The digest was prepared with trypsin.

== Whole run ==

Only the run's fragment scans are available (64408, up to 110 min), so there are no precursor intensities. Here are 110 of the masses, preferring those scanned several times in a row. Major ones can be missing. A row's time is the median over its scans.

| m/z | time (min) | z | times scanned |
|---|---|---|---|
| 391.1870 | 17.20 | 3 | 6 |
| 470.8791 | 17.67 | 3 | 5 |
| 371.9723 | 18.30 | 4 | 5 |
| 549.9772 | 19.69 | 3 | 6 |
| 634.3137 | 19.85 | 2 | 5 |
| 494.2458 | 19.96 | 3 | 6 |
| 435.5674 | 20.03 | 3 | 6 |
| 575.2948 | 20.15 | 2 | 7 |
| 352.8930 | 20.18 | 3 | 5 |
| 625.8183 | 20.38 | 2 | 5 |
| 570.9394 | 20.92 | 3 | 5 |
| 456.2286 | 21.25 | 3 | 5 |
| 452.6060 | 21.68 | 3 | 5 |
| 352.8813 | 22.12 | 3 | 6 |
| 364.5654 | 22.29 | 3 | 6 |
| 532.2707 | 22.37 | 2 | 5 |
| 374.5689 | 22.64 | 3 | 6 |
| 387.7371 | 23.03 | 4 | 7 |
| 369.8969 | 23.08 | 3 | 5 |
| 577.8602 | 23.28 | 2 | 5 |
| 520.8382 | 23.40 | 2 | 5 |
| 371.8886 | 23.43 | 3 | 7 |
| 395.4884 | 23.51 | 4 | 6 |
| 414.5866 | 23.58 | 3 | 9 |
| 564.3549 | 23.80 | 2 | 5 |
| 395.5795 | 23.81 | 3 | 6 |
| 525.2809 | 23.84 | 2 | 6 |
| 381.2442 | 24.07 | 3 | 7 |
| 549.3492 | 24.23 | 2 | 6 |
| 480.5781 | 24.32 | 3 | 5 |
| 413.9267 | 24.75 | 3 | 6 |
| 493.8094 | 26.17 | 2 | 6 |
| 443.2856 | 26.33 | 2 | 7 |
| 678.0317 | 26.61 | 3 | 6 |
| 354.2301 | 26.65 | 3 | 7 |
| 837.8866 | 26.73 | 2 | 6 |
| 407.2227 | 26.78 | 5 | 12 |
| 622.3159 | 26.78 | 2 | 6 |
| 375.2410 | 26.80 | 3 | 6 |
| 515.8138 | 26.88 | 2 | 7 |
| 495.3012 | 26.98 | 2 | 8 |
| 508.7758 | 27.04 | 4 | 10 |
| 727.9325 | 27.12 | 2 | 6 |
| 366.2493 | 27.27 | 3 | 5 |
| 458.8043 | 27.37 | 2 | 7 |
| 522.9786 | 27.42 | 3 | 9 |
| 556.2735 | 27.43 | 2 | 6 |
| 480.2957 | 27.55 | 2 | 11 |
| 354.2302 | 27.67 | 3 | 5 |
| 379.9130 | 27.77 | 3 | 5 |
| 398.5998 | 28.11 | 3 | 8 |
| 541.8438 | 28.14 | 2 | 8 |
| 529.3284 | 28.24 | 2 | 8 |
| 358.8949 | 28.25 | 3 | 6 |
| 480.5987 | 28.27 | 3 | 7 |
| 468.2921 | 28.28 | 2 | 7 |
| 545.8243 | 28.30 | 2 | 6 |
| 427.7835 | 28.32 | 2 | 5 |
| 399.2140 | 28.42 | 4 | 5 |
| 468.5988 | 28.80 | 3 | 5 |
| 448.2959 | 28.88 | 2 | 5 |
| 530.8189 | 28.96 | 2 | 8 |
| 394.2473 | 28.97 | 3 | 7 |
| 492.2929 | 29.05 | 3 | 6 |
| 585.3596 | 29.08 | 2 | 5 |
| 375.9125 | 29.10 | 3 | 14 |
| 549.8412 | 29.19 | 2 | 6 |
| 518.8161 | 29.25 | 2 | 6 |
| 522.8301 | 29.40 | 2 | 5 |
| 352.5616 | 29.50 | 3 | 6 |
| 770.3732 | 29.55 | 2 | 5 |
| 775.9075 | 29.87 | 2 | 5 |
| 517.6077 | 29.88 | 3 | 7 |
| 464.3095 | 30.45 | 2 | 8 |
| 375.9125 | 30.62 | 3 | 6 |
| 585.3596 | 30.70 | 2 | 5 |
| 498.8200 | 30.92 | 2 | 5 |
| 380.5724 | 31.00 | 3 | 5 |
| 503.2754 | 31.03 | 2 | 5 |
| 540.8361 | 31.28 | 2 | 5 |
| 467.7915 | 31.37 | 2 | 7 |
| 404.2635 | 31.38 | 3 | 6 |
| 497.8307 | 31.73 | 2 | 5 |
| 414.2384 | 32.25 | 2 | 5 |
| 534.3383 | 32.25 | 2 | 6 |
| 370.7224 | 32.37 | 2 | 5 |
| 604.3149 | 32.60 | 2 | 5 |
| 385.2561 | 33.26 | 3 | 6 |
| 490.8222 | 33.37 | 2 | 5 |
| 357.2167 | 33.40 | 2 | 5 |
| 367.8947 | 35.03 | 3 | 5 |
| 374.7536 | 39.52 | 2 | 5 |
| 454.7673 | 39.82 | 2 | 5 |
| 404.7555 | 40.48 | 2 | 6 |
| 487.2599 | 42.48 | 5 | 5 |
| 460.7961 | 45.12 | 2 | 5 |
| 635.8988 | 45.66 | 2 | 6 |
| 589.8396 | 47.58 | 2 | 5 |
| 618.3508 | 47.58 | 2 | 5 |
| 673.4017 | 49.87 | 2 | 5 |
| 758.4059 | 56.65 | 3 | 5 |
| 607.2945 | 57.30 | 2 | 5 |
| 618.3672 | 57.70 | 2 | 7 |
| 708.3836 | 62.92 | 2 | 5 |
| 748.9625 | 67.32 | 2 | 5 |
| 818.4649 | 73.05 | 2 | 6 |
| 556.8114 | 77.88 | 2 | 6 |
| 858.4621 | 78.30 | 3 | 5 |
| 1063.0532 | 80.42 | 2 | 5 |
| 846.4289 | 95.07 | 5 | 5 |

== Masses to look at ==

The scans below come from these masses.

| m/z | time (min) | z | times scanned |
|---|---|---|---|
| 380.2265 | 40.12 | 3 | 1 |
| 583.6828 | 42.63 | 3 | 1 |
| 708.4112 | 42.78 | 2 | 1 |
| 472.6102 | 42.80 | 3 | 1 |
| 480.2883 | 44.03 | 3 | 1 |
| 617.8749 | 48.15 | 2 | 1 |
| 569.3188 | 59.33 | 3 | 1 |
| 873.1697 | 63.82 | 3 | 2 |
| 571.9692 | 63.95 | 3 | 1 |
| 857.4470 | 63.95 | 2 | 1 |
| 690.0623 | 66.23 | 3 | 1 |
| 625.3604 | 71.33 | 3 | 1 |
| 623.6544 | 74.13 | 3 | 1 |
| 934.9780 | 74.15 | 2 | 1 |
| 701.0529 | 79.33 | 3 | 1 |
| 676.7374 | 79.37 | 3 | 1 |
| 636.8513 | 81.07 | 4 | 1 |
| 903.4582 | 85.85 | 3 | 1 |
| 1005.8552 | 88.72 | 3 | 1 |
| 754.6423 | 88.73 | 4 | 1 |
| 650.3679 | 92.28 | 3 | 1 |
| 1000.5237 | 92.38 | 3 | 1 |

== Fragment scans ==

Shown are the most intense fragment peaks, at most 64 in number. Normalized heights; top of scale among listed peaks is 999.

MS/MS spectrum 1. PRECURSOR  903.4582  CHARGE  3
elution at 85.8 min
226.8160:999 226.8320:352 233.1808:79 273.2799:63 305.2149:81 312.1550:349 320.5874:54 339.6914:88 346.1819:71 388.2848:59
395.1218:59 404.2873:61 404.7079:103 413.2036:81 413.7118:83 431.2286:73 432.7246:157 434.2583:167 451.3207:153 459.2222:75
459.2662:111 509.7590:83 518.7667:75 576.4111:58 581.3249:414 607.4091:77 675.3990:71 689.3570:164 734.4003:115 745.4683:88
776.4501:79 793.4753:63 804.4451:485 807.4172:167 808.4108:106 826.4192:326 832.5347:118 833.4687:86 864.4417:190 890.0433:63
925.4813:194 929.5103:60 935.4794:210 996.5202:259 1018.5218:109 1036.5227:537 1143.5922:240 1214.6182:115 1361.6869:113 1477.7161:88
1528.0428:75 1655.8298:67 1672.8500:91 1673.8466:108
ID: (+304.21)-EFPEGATPVDFAFAVHTELGNR [near certain, 99%]
Annotated peaks:
346.1819 → y3 +GNR
459.2662 → y4 +L
689.3570 → y6 +TE
826.4192 → y7 +H
413.7118 → y7++
925.4813 → y8 +V
996.5202 → y9 +A
1143.5922 → y10 +F
1214.6182 → y11 +A
1361.6869 → y12 +F
1672.8500 → y15 +PVD
434.2583 → b1 +(+304.21)-E
581.3249 → b2 +F
807.4172 → b4 +PE
864.4417 → b5 +G
935.4794 → b6 +A
1036.5227 → b7 +T
808.4108 → y7-H2O
404.7079 → y7-H2O++
1655.8298 → y15-NH3
1018.5218 → b7-H2O
312.1550 → int(PVD)
413.2036 → int(TPVD)
459.2222 → int(PVDF)
305.2149 → tag ion
1673.8466 → y15 iso1

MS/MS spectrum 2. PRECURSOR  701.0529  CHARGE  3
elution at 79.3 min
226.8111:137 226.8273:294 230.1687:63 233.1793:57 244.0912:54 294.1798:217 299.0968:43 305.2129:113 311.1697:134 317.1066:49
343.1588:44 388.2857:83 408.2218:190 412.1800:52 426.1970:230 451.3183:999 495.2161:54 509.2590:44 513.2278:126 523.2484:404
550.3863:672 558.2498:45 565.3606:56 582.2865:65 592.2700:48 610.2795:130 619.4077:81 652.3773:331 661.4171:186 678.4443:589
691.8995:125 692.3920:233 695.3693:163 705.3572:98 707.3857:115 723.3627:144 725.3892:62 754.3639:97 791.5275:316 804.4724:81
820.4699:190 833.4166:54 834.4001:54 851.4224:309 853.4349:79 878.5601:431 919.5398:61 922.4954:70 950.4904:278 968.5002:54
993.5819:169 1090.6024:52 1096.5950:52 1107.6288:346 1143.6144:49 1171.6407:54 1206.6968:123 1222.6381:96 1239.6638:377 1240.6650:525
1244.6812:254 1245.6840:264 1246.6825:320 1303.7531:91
ID: (+304.21)-VTDSLVQDLTC(+57.02)NK(+304.21) [near certain, 99%]
Annotated peaks:
451.3183 → y1 +K(+304.21)
565.3606 → y2 +N
725.3892 → y3 +C(+57.02)
707.3857 → b4
820.4699 → b5 +L
919.5398 → b6 +V
922.4954 → y5-NH3
695.3693 → precursor-NH3+++
305.2129 → tag ion

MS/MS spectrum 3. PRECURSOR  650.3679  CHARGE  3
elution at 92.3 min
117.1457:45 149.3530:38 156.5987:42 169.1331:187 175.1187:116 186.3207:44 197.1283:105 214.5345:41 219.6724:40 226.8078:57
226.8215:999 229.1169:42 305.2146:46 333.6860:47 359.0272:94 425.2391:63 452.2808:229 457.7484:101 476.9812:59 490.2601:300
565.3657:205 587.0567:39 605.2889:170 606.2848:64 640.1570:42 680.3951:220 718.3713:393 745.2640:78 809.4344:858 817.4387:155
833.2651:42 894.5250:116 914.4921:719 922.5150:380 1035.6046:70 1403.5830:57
ID: (+304.21)-FIN(+0.98)ELLPVIDSLDR [near certain, 99%]
Annotated peaks:
175.1187 → y1 +R
490.2601 → y4 +SLD
605.2889 → y5 +D
718.3713 → y6 +I
817.4387 → y7 +V
914.4921 → y8 +P
457.7484 → y8++
452.2808 → b1 +(+304.21)-F
565.3657 → b2 +I
680.3951 → b3 +N(+0.98)
809.4344 → b4 +E
922.5150 → b5 +L
1035.6046 → b6 +L
894.5250 → a5
169.1331 → int(PV-CO)
197.1283 → int(PV)
229.1169 → int(IN(+0.98))
425.2391 → int(PVID)
305.2146 → tag ion

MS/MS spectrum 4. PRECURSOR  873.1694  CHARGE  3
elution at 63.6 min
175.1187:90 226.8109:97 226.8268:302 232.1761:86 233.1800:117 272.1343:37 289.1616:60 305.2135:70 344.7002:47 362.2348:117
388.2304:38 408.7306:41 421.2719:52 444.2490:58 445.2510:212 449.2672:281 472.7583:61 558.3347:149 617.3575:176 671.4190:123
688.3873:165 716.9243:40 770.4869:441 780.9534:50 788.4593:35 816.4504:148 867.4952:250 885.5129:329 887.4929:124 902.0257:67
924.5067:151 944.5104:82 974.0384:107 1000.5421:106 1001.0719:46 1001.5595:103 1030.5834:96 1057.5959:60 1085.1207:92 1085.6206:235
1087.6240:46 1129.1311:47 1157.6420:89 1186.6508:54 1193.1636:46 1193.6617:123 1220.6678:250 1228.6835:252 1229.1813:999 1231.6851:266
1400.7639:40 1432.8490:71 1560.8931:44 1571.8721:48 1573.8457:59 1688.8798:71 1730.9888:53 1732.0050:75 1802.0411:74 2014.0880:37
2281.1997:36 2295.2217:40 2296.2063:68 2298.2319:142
ID: (+304.21)-GSPAAQAGLQK(+304.21)DDVIIGVNR [near certain, 99%]
Annotated peaks:
175.1187 → y1 +R
289.1616 → y2 +N
388.2304 → y3 +V
445.2510 → y4 +G
558.3347 → y5 +I
671.4190 → y6 +I
770.4869 → y7 +V
885.5129 → y8 +D
1000.5421 → y9 +D
1432.8490 → y10 +K(+304.21)
716.9243 → y10++
1560.8931 → y11 +Q
780.9534 → y11++
1802.0411 → y14 +AGL
1001.0719 → y16++ +AQ
1085.1207 → y18++ +PA
362.2348 → b1 +(+304.21)-G
449.2672 → b2 +S
617.3575 → b4 +PA
688.3873 → b5 +A
816.4504 → b6 +Q
887.4929 → b7 +A
944.5104 → b8 +G
1057.5959 → b9 +L
924.5067 → b13++
974.0384 → b14++ +V
1030.5834 → b15++ +I
272.1343 → y2-NH3
421.2719 → a2
788.4593 → a6
867.4952 → precursor-NH3+++
305.2135 → tag ion
1085.6206 → y18++ iso1

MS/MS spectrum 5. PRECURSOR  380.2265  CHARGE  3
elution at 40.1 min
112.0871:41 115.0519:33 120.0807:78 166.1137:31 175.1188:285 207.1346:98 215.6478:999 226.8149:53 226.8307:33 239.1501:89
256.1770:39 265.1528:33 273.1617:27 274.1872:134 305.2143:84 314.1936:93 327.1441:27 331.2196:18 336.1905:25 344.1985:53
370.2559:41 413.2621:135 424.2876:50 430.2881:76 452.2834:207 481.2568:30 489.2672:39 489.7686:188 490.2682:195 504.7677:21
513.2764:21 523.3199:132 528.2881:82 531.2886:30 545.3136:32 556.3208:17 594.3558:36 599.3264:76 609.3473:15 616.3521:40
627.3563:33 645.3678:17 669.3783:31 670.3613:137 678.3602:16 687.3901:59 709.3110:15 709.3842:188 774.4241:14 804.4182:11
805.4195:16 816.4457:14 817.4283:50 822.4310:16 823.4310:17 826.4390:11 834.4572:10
ID: (+304.21)-FAADVRR [near certain, 99%]
Annotated peaks:
175.1188 → y1 +R
331.2196 → y2 +R
166.1137 → y2++
430.2881 → y3 +V
215.6478 → y3++
545.3136 → y4 +D
273.1617 → y4++
616.3521 → y5 +A
687.3901 → y6 +A
344.1985 → y6++
452.2834 → b1 +(+304.21)-F
523.3199 → b2 +A
594.3558 → b3 +A
709.3842 → b4 +D
314.1936 → y2-NH3
413.2621 → y3-NH3
207.1346 → y3-NH3++
528.2881 → y4-NH3
599.3264 → y5-NH3
669.3783 → y6-H2O
670.3613 → y6-NH3
424.2876 → a1
256.1770 → int(VR)
112.0871 → immonium R-NH3
120.0807 → immonium F
305.2143 → tag ion

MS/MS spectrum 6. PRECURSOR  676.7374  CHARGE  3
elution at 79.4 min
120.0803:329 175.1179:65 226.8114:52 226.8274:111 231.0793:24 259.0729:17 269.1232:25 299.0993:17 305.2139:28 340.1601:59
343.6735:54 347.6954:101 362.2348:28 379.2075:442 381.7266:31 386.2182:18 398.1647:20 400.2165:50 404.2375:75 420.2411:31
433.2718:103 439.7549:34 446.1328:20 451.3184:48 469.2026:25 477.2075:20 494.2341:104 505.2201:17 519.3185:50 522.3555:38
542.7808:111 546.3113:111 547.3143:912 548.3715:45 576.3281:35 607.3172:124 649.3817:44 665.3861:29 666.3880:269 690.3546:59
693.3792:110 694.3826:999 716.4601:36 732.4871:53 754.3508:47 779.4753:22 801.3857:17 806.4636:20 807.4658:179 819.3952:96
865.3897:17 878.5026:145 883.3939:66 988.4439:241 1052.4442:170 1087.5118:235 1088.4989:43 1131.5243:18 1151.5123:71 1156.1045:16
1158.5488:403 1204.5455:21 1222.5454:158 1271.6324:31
ID: (+304.21)-N(+0.98)HEIIGDIVPLAK(+304.21) [toss-up, 50%]; another sequence or form [toss-up, 50%]
Annotated peaks:
451.3184 → y1 +K(+304.21)
522.3555 → y2 +A
732.4871 → y4 +PL
420.2411 → b1 +(+304.21)-N(+0.98)
343.6735 → b3++ +HE
400.2165 → b4++ +I
542.7808 → b7++ +IGD
305.2139 → tag ion

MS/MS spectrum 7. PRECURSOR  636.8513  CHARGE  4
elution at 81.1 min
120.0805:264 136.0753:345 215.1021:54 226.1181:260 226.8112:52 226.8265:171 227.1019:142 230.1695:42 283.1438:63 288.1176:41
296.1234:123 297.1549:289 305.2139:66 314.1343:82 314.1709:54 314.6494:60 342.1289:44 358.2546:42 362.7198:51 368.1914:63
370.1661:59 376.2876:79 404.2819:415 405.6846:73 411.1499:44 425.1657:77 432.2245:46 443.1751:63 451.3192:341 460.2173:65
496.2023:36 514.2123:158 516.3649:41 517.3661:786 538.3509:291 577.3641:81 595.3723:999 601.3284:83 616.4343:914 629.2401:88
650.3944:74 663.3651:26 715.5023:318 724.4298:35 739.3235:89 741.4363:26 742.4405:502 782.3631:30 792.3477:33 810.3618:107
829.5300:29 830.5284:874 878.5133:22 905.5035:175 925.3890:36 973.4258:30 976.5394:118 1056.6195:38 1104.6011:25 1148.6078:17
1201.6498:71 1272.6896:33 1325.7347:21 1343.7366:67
ID: (+304.21)-VIVVDPESEAPQAYFGSK(+304.21) [near certain, 99%]
Annotated peaks:
451.3192 → y1 +K(+304.21)
538.3509 → y2 +S
595.3723 → y3 +G
742.4405 → y4 +F
905.5035 → y5 +Y
976.5394 → y6 +A
1104.6011 → y7 +Q
1201.6498 → y8 +P
601.3284 → y8++
404.2819 → b1 +(+304.21)-V
517.3661 → b2 +I
616.4343 → b3 +V
715.5023 → b4 +V
830.5284 → b5 +D
1056.6195 → b7 +PE
1272.6896 → b9 +SE
1343.7366 → b10 +A
577.3641 → y3-H2O
724.4298 → y4-H2O
362.7198 → y4-H2O++
1325.7347 → b10-H2O
376.2876 → a1
215.1021 → int(VD)
226.1181 → int(PQ)
227.1019 → int(PE)
288.1176 → int(SEA)
296.1234 → int(PES-H2O)
297.1549 → int(APQ)
314.1343 → int(PES)
314.1709 → int(VVD)
342.1289 → int(DPE)
368.1914 → int(APQA)
443.1751 → int(PESE)
460.2173 → int(PQAY)
514.2123 → int(PESEA)
120.0805 → immonium F
136.0753 → immonium Y
305.2139 → tag ion

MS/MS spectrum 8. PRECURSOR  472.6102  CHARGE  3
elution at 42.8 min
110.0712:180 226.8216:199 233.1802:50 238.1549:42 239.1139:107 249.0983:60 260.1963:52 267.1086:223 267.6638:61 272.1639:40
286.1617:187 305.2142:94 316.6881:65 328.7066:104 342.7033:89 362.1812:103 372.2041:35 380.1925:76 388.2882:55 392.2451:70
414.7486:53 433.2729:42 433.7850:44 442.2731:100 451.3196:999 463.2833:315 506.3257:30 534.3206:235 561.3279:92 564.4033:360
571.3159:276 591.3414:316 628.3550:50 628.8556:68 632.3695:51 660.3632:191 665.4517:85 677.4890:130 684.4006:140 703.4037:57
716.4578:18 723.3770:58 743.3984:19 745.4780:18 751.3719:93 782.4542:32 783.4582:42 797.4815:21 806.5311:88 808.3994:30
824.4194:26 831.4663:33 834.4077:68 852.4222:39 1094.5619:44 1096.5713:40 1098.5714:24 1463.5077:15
ID: (+304.21)-SAAGC(+57.02)TIK(+304.21) [near certain, 99%]
Annotated peaks:
451.3196 → y1 +K(+304.21)
564.4033 → y2 +I
665.4517 → y3 +T
392.2451 → b1 +(+304.21)-S
463.2833 → b2 +A
534.3206 → b3 +A
591.3414 → b4 +G
751.3719 → b5 +C(+57.02)
852.4222 → b6 +T
834.4077 → b6-H2O
506.3257 → a3
723.3770 → a5
824.4194 → a6
305.2142 → tag ion

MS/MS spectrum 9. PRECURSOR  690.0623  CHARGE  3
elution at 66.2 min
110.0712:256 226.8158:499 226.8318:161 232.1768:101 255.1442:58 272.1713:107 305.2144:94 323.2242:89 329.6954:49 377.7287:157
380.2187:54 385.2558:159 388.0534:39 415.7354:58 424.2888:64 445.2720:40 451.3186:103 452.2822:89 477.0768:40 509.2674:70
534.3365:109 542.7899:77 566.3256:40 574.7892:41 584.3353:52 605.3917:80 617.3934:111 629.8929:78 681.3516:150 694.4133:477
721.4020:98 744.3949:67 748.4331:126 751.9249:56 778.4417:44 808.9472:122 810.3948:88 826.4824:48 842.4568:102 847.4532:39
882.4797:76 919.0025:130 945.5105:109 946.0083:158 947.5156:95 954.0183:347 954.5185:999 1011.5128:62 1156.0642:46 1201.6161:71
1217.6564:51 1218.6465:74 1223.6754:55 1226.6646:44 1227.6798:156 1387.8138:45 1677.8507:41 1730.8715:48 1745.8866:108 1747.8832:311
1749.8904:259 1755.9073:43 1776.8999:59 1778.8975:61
ID: (+304.21)-FGGN(+0.98)EK(+304.21)QALELPR [near certain, 99%]
Annotated peaks:
272.1713 → y2 +PR
385.2558 → y3 +L
826.4824 → y7
629.8929 → y8++ +K(+304.21)
1387.8138 → y9 +E
694.4133 → y9++
751.9249 → y10++ +N(+0.98)
808.9472 → y12++ +GG
452.2822 → b1 +(+304.21)-F
566.3256 → b3 +GG
681.3516 → b4 +N(+0.98)
810.3948 → b5 +E
721.4020 → b8++ +K(+304.21)QA
842.4568 → b10++ +LE
255.1442 → y2-NH3
424.2888 → a1
305.2144 → tag ion

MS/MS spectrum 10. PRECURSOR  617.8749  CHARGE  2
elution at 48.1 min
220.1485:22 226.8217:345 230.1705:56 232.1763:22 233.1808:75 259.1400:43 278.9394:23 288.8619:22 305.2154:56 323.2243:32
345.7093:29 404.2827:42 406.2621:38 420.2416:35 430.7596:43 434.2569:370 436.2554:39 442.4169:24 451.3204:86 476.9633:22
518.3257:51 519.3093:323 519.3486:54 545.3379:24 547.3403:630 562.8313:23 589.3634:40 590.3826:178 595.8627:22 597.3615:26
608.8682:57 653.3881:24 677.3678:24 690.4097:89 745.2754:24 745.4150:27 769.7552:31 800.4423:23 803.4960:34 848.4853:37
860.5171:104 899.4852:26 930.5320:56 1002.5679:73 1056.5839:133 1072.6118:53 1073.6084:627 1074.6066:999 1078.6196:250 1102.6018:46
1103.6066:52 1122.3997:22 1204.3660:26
ID: (+304.21)-GGVATIGVTR [very likely, 90%]
Annotated peaks:
545.3379 → y5
518.3257 → b3 +(+304.21)-GGV
589.3634 → b4 +A
690.4097 → b5 +T
803.4960 → b6 +I
860.5171 → b7 +G
259.1400 → y2-NH3
608.8682 → precursor-H2O++
305.2154 → tag ion

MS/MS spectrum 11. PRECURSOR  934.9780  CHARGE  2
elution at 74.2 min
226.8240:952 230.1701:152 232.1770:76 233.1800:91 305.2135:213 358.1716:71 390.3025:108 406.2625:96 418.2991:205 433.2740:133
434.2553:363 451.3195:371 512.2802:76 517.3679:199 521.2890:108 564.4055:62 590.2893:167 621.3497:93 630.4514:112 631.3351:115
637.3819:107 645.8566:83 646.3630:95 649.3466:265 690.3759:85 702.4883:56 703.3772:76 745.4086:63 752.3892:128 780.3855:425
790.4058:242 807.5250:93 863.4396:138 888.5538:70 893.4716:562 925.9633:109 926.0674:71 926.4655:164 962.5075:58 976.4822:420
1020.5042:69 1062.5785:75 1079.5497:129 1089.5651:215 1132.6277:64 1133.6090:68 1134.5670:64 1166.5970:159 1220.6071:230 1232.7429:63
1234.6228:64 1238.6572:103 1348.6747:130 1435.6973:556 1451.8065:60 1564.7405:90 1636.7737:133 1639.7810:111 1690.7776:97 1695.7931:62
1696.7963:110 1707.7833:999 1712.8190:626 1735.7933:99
ID: (+304.21)-ESQMIWSLGASAER [near certain, 99%]
Annotated peaks:
590.2893 → y6
703.3772 → y7 +L
790.4058 → y8 +S
976.4822 → y9 +W
1089.5651 → y10 +I
1220.6071 → y11 +M
1348.6747 → y12 +Q
1435.6973 → y13 +S
434.2553 → b1 +(+304.21)-E
521.2890 → b2 +S
649.3466 → b3 +Q
780.3855 → b4 +M
893.4716 → b5 +I
1079.5497 → b6 +W
358.1716 → y3-NH3
631.3351 → b3-H2O
406.2625 → a1
621.3497 → a3
752.3892 → a4
925.9633 → precursor-H2O++
926.4655 → precursor-NH3++
305.2135 → tag ion

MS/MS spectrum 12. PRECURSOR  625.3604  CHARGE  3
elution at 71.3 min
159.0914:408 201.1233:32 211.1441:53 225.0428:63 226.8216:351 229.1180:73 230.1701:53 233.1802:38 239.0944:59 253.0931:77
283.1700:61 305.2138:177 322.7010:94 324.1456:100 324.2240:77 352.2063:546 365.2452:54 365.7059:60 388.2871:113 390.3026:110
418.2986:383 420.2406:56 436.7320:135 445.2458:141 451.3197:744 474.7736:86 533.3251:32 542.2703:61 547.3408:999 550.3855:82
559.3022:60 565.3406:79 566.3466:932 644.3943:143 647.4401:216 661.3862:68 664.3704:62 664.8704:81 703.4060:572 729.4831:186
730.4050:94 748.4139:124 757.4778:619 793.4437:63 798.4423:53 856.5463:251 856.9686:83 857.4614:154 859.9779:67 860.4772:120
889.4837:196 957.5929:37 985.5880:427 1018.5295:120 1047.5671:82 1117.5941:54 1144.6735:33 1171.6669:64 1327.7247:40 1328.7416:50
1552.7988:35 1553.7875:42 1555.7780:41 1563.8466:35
ID: (+304.21)-IEPIVEWHDK(+304.21) [near certain, 99%]
Annotated peaks:
451.3197 → y1 +K(+304.21)
566.3466 → y2 +D
703.4060 → y3 +H
352.2063 → y3++
889.4837 → y4 +W
445.2458 → y4++
1018.5295 → y5 +E
1117.5941 → y6 +V
559.3022 → y6++
1327.7247 → y8 +PI
664.3704 → y8++
418.2986 → b1 +(+304.21)-I
547.3408 → b2 +E
644.3943 → b3 +P
757.4778 → b4 +I
856.5463 → b5 +V
985.5880 → b6 +E
1171.6669 → b7 +W
436.7320 → y4-NH3++
390.3026 → a1
729.4831 → a4
957.5929 → a6
201.1233 → int(VE-CO)
211.1441 → int(PI)
229.1180 → int(VE)
253.0931 → int(HD)
324.1456 → int(WH)
159.0914 → immonium W
305.2138 → tag ion
664.8704 → y8++ iso1

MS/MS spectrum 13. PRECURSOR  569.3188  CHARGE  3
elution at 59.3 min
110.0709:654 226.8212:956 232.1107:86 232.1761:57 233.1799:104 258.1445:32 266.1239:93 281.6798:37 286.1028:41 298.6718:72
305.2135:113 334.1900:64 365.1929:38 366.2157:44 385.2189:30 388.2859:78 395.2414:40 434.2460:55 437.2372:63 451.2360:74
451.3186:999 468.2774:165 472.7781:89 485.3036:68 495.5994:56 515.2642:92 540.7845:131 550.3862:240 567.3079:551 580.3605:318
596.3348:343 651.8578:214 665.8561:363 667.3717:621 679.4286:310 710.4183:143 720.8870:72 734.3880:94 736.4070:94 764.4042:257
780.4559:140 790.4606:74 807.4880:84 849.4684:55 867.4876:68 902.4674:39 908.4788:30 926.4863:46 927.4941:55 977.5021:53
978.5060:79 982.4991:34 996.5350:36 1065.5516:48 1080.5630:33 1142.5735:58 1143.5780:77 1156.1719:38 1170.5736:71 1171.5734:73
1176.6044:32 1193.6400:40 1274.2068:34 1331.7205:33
ID: (+304.21)-YQALSEC(+57.02)VK(+304.21) [near certain, 99%]
Annotated peaks:
451.3186 → y1 +K(+304.21)
550.3862 → y2 +V
710.4183 → y3 +C(+57.02)
926.4863 → y5 +SE
468.2774 → b1 +(+304.21)-Y
596.3348 → b2 +Q
667.3717 → b3 +A
780.4559 → b4 +L
867.4876 → b5 +S
996.5350 → b6 +E
908.4788 → y5-H2O
305.2135 → tag ion
Probably co-isolated: (+304.21)-FDLRDELHHQVEK(+304.21), 4+, precursor 569.32. Ions: b2 567.3079, y2 580.3605, y3 679.4286, y4 807.4880, b6 1080.5630, b7 1193.6400

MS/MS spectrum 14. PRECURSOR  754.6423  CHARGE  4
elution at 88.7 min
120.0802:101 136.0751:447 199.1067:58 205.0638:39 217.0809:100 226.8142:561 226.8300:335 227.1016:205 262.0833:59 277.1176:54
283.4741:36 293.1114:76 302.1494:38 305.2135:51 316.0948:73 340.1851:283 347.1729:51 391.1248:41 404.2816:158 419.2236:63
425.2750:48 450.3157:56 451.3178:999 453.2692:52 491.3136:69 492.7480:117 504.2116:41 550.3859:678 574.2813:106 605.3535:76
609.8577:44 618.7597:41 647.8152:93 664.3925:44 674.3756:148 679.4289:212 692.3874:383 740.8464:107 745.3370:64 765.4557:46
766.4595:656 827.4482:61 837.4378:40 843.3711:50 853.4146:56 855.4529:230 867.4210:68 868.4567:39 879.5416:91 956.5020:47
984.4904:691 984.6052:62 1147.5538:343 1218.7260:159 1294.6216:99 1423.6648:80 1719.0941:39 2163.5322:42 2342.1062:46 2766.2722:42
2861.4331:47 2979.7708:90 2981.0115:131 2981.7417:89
ID: (+304.21)-VSGGSYEYFEGM(+15.99)GLPELISEVK(+304.21) [near certain, 99%]
Annotated peaks:
451.3178 → y1 +K(+304.21)
550.3859 → y2 +V
679.4289 → y3 +E
766.4595 → y4 +S
879.5416 → y5 +I
1218.7260 → y8 +PEL
404.2816 → b1 +(+304.21)-V
491.3136 → b2 +S
605.3535 → b4 +GG
692.3874 → b5 +S
855.4529 → b6 +Y
984.4904 → b7 +E
1147.5538 → b8 +Y
1294.6216 → b9 +F
1423.6648 → b10 +E
674.3756 → b5-H2O
837.4378 → b6-H2O
664.3925 → a5
956.5020 → a7
199.1067 → int(PE-CO)
205.0638 → int(GM(+15.99))
217.0809 → int(SE)
227.1016 → int(PE)
262.0833 → int(GM(+15.99)G)
277.1176 → int(FE)
293.1114 → int(YE)
340.1851 → int(LPE)
391.1248 → int(EGM(+15.99)G)
453.2692 → int(LPEL)
120.0802 → immonium F
136.0751 → immonium Y
305.2135 → tag ion

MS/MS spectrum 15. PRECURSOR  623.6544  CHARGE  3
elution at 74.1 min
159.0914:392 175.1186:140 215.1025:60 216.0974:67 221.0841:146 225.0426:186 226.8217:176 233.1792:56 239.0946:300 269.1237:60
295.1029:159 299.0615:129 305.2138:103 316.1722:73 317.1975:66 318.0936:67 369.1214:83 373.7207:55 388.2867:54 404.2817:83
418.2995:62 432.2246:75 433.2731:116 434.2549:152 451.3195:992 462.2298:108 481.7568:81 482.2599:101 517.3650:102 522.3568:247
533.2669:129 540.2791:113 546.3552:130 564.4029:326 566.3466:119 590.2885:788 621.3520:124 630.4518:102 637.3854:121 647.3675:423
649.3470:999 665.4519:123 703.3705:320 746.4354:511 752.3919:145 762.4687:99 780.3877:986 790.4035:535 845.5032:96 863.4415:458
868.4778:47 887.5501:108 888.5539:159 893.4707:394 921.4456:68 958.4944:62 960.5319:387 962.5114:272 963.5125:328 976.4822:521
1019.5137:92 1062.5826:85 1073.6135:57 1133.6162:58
Same neutral mass as scan 11, in a different charge state and at about the same time. Recurring here: that scan's b1, b3, b4, b5, y6, y7, y8 and y9.
ID: (+304.21)-ESQMIWSLGASAER [near certain, 99%]
Annotated peaks:
175.1186 → y1 +R
462.2298 → y4 +SAE
533.2669 → y5 +A
590.2885 → y6 +G
703.3705 → y7 +L
790.4035 → y8 +S
976.4822 → y9 +W
434.2549 → b1 +(+304.21)-E
649.3470 → b3 +SQ
780.3877 → b4 +M
893.4707 → b5 +I
621.3520 → a3
752.3919 → a4
216.0974 → int(SQ)
159.0914 → immonium W
305.2138 → tag ion

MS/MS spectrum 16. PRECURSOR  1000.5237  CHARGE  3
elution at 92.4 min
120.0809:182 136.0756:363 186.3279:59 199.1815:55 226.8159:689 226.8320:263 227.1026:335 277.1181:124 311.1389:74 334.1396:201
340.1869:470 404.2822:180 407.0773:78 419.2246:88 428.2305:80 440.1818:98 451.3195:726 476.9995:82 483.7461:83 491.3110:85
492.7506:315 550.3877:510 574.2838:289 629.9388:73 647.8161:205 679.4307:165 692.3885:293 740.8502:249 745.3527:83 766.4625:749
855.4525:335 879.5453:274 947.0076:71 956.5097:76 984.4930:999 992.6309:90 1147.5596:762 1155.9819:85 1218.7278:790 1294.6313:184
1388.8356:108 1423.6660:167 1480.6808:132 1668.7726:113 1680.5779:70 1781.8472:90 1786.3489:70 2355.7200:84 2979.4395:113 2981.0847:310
Compared with scan 14, this peptide measures about 15.99 Da lighter. Recurring here: that scan's b9, b10, y1, y2, y3, y4, y5 and y8.
ID: (+304.21)-VSGGSYEYFEGMGLPELISEVK(+304.21) [near certain, 99%]
Annotated peaks:
451.3195 → y1 +K(+304.21)
550.3877 → y2 +V
679.4307 → y3 +E
766.4625 → y4 +S
879.5453 → y5 +I
992.6309 → y6 +L
1218.7278 → y8 +PE
1388.8356 → y10 +GL
404.2822 → b1 +(+304.21)-V
491.3110 → b2 +S
692.3885 → b5 +GGS
855.4525 → b6 +Y
984.4930 → b7 +E
1147.5596 → b8 +Y
1294.6313 → b9 +F
1423.6660 → b10 +E
1480.6808 → b11 +G
1781.8472 → b14 +MGL
227.1026 → int(PE)
277.1181 → int(FE)
311.1389 → int(YF)
334.1396 → int(FEG)
340.1869 → int(LPE)
440.1818 → int(EYF)
120.0809 → immonium F
136.0756 → immonium Y

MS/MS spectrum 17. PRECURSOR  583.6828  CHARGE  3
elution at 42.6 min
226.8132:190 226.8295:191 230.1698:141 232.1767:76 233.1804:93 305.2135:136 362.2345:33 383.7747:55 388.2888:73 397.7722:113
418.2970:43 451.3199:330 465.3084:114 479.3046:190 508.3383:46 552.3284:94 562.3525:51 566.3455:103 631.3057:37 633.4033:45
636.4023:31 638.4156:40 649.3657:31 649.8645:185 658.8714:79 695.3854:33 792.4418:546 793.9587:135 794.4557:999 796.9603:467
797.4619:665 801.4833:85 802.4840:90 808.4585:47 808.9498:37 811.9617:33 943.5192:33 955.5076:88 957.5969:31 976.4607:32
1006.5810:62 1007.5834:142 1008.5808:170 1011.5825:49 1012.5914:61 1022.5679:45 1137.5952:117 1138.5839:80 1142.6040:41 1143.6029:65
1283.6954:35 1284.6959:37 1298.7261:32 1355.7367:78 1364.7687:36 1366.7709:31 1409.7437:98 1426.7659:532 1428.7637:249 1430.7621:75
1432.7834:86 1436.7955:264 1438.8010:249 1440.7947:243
ID: (+304.21)-GK(+304.21)YPEDK(+304.21) [near certain, 99%]
Annotated peaks:
451.3199 → y1 +K(+304.21)
566.3455 → y2 +D
695.3854 → y3 +E
792.4418 → y4 +P
955.5076 → y5 +Y
362.2345 → b1 +(+304.21)-G
397.7722 → b2++ +K(+304.21)
957.5969 → b3 +Y
479.3046 → b3++
1298.7261 → b6 +PED
649.8645 → b6++
305.2135 → tag ion

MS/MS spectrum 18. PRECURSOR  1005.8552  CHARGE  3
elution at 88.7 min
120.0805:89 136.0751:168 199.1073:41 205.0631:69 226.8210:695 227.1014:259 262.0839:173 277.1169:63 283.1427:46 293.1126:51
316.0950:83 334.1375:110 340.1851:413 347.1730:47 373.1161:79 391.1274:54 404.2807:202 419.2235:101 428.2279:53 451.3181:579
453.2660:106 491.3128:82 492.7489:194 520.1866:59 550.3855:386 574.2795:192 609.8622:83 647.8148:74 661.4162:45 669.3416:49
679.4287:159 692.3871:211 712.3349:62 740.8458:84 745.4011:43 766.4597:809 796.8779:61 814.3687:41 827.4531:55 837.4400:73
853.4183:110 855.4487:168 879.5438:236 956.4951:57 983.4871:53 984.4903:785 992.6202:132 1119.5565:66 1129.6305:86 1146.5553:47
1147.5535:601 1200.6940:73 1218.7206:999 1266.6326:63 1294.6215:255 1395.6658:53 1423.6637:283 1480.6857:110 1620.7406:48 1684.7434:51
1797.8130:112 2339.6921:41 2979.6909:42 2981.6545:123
Same neutral mass as scan 14, at another charge and at about the same time. Recurring here: scan 14's b9, b10, y1, y2, y3, y4, y5 and y8.
ID: (+304.21)-VSGGSYEYFEGM(+15.99)GLPELISEVK(+304.21) [near certain, 99%]
Annotated peaks:
451.3181 → y1 +K(+304.21)
550.3855 → y2 +V
679.4287 → y3 +E
766.4597 → y4 +S
879.5438 → y5 +I
992.6202 → y6 +L
1218.7206 → y8 +PE
609.8622 → y8++
404.2807 → b1 +(+304.21)-V
491.3128 → b2 +S
692.3871 → b5 +GGS
855.4487 → b6 +Y
984.4903 → b7 +E
1147.5535 → b8 +Y
1294.6215 → b9 +F
1423.6637 → b10 +E
1480.6857 → b11 +G
1684.7434 → b13 +M(+15.99)G
1797.8130 → b14 +L
661.4162 → y3-H2O
837.4400 → b6-H2O
1620.7406 → b13-CH4SO
827.4531 → a6
956.4951 → a7
1119.5565 → a8
1266.6326 → a9
1395.6658 → a10
199.1073 → int(PE-CO)
205.0631 → int(GM(+15.99))
227.1014 → int(PE)
262.0839 → int(GM(+15.99)G)
277.1169 → int(FE)
293.1126 → int(YE)
334.1375 → int(FEG)
340.1851 → int(LPE)
391.1274 → int(EGM(+15.99)G)
453.2660 → int(LPEL)
669.3416 → int(PELISE)
120.0805 → immonium F
136.0751 → immonium Y

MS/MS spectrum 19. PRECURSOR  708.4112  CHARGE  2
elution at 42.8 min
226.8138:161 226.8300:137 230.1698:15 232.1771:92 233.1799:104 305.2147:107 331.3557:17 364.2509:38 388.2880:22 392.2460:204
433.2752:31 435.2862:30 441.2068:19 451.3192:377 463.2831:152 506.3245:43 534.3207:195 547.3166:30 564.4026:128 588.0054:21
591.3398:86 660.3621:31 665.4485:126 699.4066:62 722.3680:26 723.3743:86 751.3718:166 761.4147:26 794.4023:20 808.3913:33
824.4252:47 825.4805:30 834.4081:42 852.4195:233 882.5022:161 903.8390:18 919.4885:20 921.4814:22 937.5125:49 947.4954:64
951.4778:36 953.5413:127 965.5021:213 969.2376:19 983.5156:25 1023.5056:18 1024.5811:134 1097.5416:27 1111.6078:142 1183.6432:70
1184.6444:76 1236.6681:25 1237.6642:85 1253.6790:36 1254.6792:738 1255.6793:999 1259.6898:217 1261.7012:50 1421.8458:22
Same neutral mass as scan 8, in a different charge state and at about the same time. The peaks in common include scan 8's b2, b3, b4, b5, b6, y1, y2 and y3.
ID: (+304.21)-SAAGC(+57.02)TIK(+304.21) [near certain, 99%]
Annotated peaks:
451.3192 → y1 +K(+304.21)
564.4026 → y2 +I
665.4485 → y3 +T
825.4805 → y4 +C(+57.02)
882.5022 → y5 +G
953.5413 → y6 +A
1024.5811 → y7 +A
392.2460 → b1 +(+304.21)-S
463.2831 → b2 +A
534.3207 → b3 +A
591.3398 → b4 +G
751.3718 → b5 +C(+57.02)
852.4195 → b6 +T
965.5021 → b7 +I
834.4081 → b6-H2O
947.4954 → b7-H2O
364.2509 → a1
435.2862 → a2
506.3245 → a3
723.3743 → a5
824.4252 → a6
937.5125 → a7
699.4066 → precursor-H2O++
305.2147 → tag ion

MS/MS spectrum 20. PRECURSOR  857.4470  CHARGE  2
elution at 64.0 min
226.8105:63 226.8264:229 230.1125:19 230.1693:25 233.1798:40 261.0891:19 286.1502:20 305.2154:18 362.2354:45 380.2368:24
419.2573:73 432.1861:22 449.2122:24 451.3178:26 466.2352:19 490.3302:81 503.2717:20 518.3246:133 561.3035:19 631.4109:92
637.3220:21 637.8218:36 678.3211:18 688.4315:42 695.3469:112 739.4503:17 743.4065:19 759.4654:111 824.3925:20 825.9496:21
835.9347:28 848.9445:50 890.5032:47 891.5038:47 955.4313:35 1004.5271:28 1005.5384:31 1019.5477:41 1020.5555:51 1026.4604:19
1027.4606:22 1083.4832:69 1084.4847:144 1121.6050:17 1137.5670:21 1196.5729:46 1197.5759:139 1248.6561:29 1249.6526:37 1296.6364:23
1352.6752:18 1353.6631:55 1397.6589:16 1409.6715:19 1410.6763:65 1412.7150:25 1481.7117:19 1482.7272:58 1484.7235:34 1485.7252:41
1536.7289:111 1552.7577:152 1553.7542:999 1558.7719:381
ID: (+304.21)-GGVLGAMETQYQR [near certain, 99%]
Annotated peaks:
466.2352 → y3 +YQR
695.3469 → y5 +TQ
824.3925 → y6 +E
955.4313 → y7 +M
1026.4604 → y8 +A
1083.4832 → y9 +G
1196.5729 → y10 +L
1352.6752 → y12 +GV
362.2354 → b1 +(+304.21)-G
419.2573 → b2 +G
518.3246 → b3 +V
631.4109 → b4 +L
688.4315 → b5 +G
759.4654 → b6 +A
890.5032 → b7 +M
1019.5477 → b8 +E
1248.6561 → b10 +TQ
286.1502 → y2-NH3
449.2122 → y3-NH3
678.3211 → y5-NH3
490.3302 → a3
848.9445 → precursor-NH3++
305.2154 → tag ion
891.5038 → b7 iso1
1020.5555 → b8 iso1
1027.4606 → y8 iso1
1249.6526 → b10 iso1

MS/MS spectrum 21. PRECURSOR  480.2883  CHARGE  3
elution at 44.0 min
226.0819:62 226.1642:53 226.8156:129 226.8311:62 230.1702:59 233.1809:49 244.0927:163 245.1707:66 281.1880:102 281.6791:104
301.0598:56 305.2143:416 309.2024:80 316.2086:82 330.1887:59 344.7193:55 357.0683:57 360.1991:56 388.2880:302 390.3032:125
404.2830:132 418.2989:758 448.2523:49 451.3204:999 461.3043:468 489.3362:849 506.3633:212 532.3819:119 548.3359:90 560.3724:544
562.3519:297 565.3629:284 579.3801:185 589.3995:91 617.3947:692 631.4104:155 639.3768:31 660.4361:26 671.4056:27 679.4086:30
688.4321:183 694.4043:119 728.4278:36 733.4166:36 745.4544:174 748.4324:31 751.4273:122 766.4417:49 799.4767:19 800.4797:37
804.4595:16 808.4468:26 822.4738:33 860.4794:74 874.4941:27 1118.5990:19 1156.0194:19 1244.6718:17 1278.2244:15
ID: (+304.21)-LAQAGDQK(+304.21) [near certain, 99%]
Annotated peaks:
451.3204 → y1 +K(+304.21)
226.1642 → y1++
579.3801 → y2 +Q
694.4043 → y3 +D
751.4273 → y4 +G
418.2989 → b1 +(+304.21)-L
489.3362 → b2 +A
617.3947 → b3 +Q
688.4321 → b4 +A
745.4544 → b5 +G
860.4794 → b6 +D
562.3519 → y2-NH3
281.6791 → y2-NH3++
733.4166 → y4-H2O
804.4595 → y5-H2O
671.4056 → b4-NH3
728.4278 → b5-NH3
390.3032 → a1
589.3995 → a3
660.4361 → a4
244.0927 → int(DQ)
305.2143 → tag ion

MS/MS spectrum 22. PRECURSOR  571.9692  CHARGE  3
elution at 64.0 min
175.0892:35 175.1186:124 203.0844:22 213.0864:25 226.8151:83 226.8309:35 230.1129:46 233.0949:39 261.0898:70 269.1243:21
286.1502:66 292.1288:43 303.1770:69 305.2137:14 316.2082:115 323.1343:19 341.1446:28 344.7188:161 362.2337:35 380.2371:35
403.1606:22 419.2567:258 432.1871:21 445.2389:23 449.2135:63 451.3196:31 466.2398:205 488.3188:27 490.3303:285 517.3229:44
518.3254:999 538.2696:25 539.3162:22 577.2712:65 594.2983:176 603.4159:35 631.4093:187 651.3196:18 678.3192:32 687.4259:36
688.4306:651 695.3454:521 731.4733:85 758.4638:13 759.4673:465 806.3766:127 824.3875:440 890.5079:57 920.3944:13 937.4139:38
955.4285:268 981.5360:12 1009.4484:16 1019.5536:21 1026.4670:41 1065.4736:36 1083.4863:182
Same neutral mass as scan 20, at another charge and at about the same time. The peaks in common include that scan's b7, b8, y3, y5, y6, y7, y8 and y9.
ID: (+304.21)-GGVLGAMETQYQR [near certain, 99%]
Annotated peaks:
175.1186 → y1 +R
303.1770 → y2 +Q
466.2398 → y3 +Y
594.2983 → y4 +Q
695.3454 → y5 +T
824.3875 → y6 +E
955.4285 → y7 +M
1026.4670 → y8 +A
1083.4863 → y9 +G
362.2337 → b1 +(+304.21)-G
419.2567 → b2 +G
518.3254 → b3 +V
631.4093 → b4 +L
688.4306 → b5 +G
759.4673 → b6 +A
890.5079 → b7 +M
1019.5536 → b8 +E
286.1502 → y2-NH3
449.2135 → y3-NH3
577.2712 → y4-NH3
678.3192 → y5-NH3
806.3766 → y6-H2O
937.4139 → y7-H2O
1009.4484 → y8-NH3
1065.4736 → y9-H2O
490.3303 → a3
603.4159 → a4
731.4733 → a6
175.0892 → int(AM-CO)
203.0844 → int(AM)
230.1129 → int(TQ)
233.0949 → int(ME-CO)
261.0898 → int(ME)
292.1288 → int(QY)
305.2137 → tag ion

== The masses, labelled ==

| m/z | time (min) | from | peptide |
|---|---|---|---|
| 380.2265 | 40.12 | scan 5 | (+304.21)-FAADVRR |
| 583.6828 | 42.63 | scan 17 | (+304.21)-GK(+304.21)YPEDK(+304.21) |
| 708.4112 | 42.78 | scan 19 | (+304.21)-SAAGC(+57.02)TIK(+304.21) |
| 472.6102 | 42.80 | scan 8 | (+304.21)-SAAGC(+57.02)TIK(+304.21) |
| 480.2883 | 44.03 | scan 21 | (+304.21)-LAQAGDQK(+304.21) |
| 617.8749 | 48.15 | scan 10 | (+304.21)-GGVATIGVTR |
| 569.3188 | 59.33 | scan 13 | (+304.21)-YQALSEC(+57.02)VK(+304.21) |
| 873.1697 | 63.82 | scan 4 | (+304.21)-GSPAAQAGLQK(+304.21)DDVIIGVNR |
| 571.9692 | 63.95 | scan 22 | (+304.21)-GGVLGAMETQYQR |
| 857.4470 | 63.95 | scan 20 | (+304.21)-GGVLGAMETQYQR |
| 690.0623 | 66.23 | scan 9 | (+304.21)-FGGN(+0.98)EK(+304.21)QALELPR |
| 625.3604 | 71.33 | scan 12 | (+304.21)-IEPIVEWHDK(+304.21) |
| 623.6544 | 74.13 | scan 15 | (+304.21)-ESQMIWSLGASAER |
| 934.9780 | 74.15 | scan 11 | (+304.21)-ESQMIWSLGASAER |
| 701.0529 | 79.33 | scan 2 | (+304.21)-VTDSLVQDLTC(+57.02)NK(+304.21) |
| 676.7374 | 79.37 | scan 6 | (+304.21)-N(+0.98)HEIIGDIVPLAK(+304.21) (uncertain) |
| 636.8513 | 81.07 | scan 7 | (+304.21)-VIVVDPESEAPQAYFGSK(+304.21) |
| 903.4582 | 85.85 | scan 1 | (+304.21)-EFPEGATPVDFAFAVHTELGNR |
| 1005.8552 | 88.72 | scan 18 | (+304.21)-VSGGSYEYFEGM(+15.99)GLPELISEVK(+304.21) |
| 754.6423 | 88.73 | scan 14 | (+304.21)-VSGGSYEYFEGM(+15.99)GLPELISEVK(+304.21) |
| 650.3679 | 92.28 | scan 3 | (+304.21)-FIN(+0.98)ELLPVIDSLDR |
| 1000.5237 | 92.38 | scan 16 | (+304.21)-VSGGSYEYFEGMGLPELISEVK(+304.21) |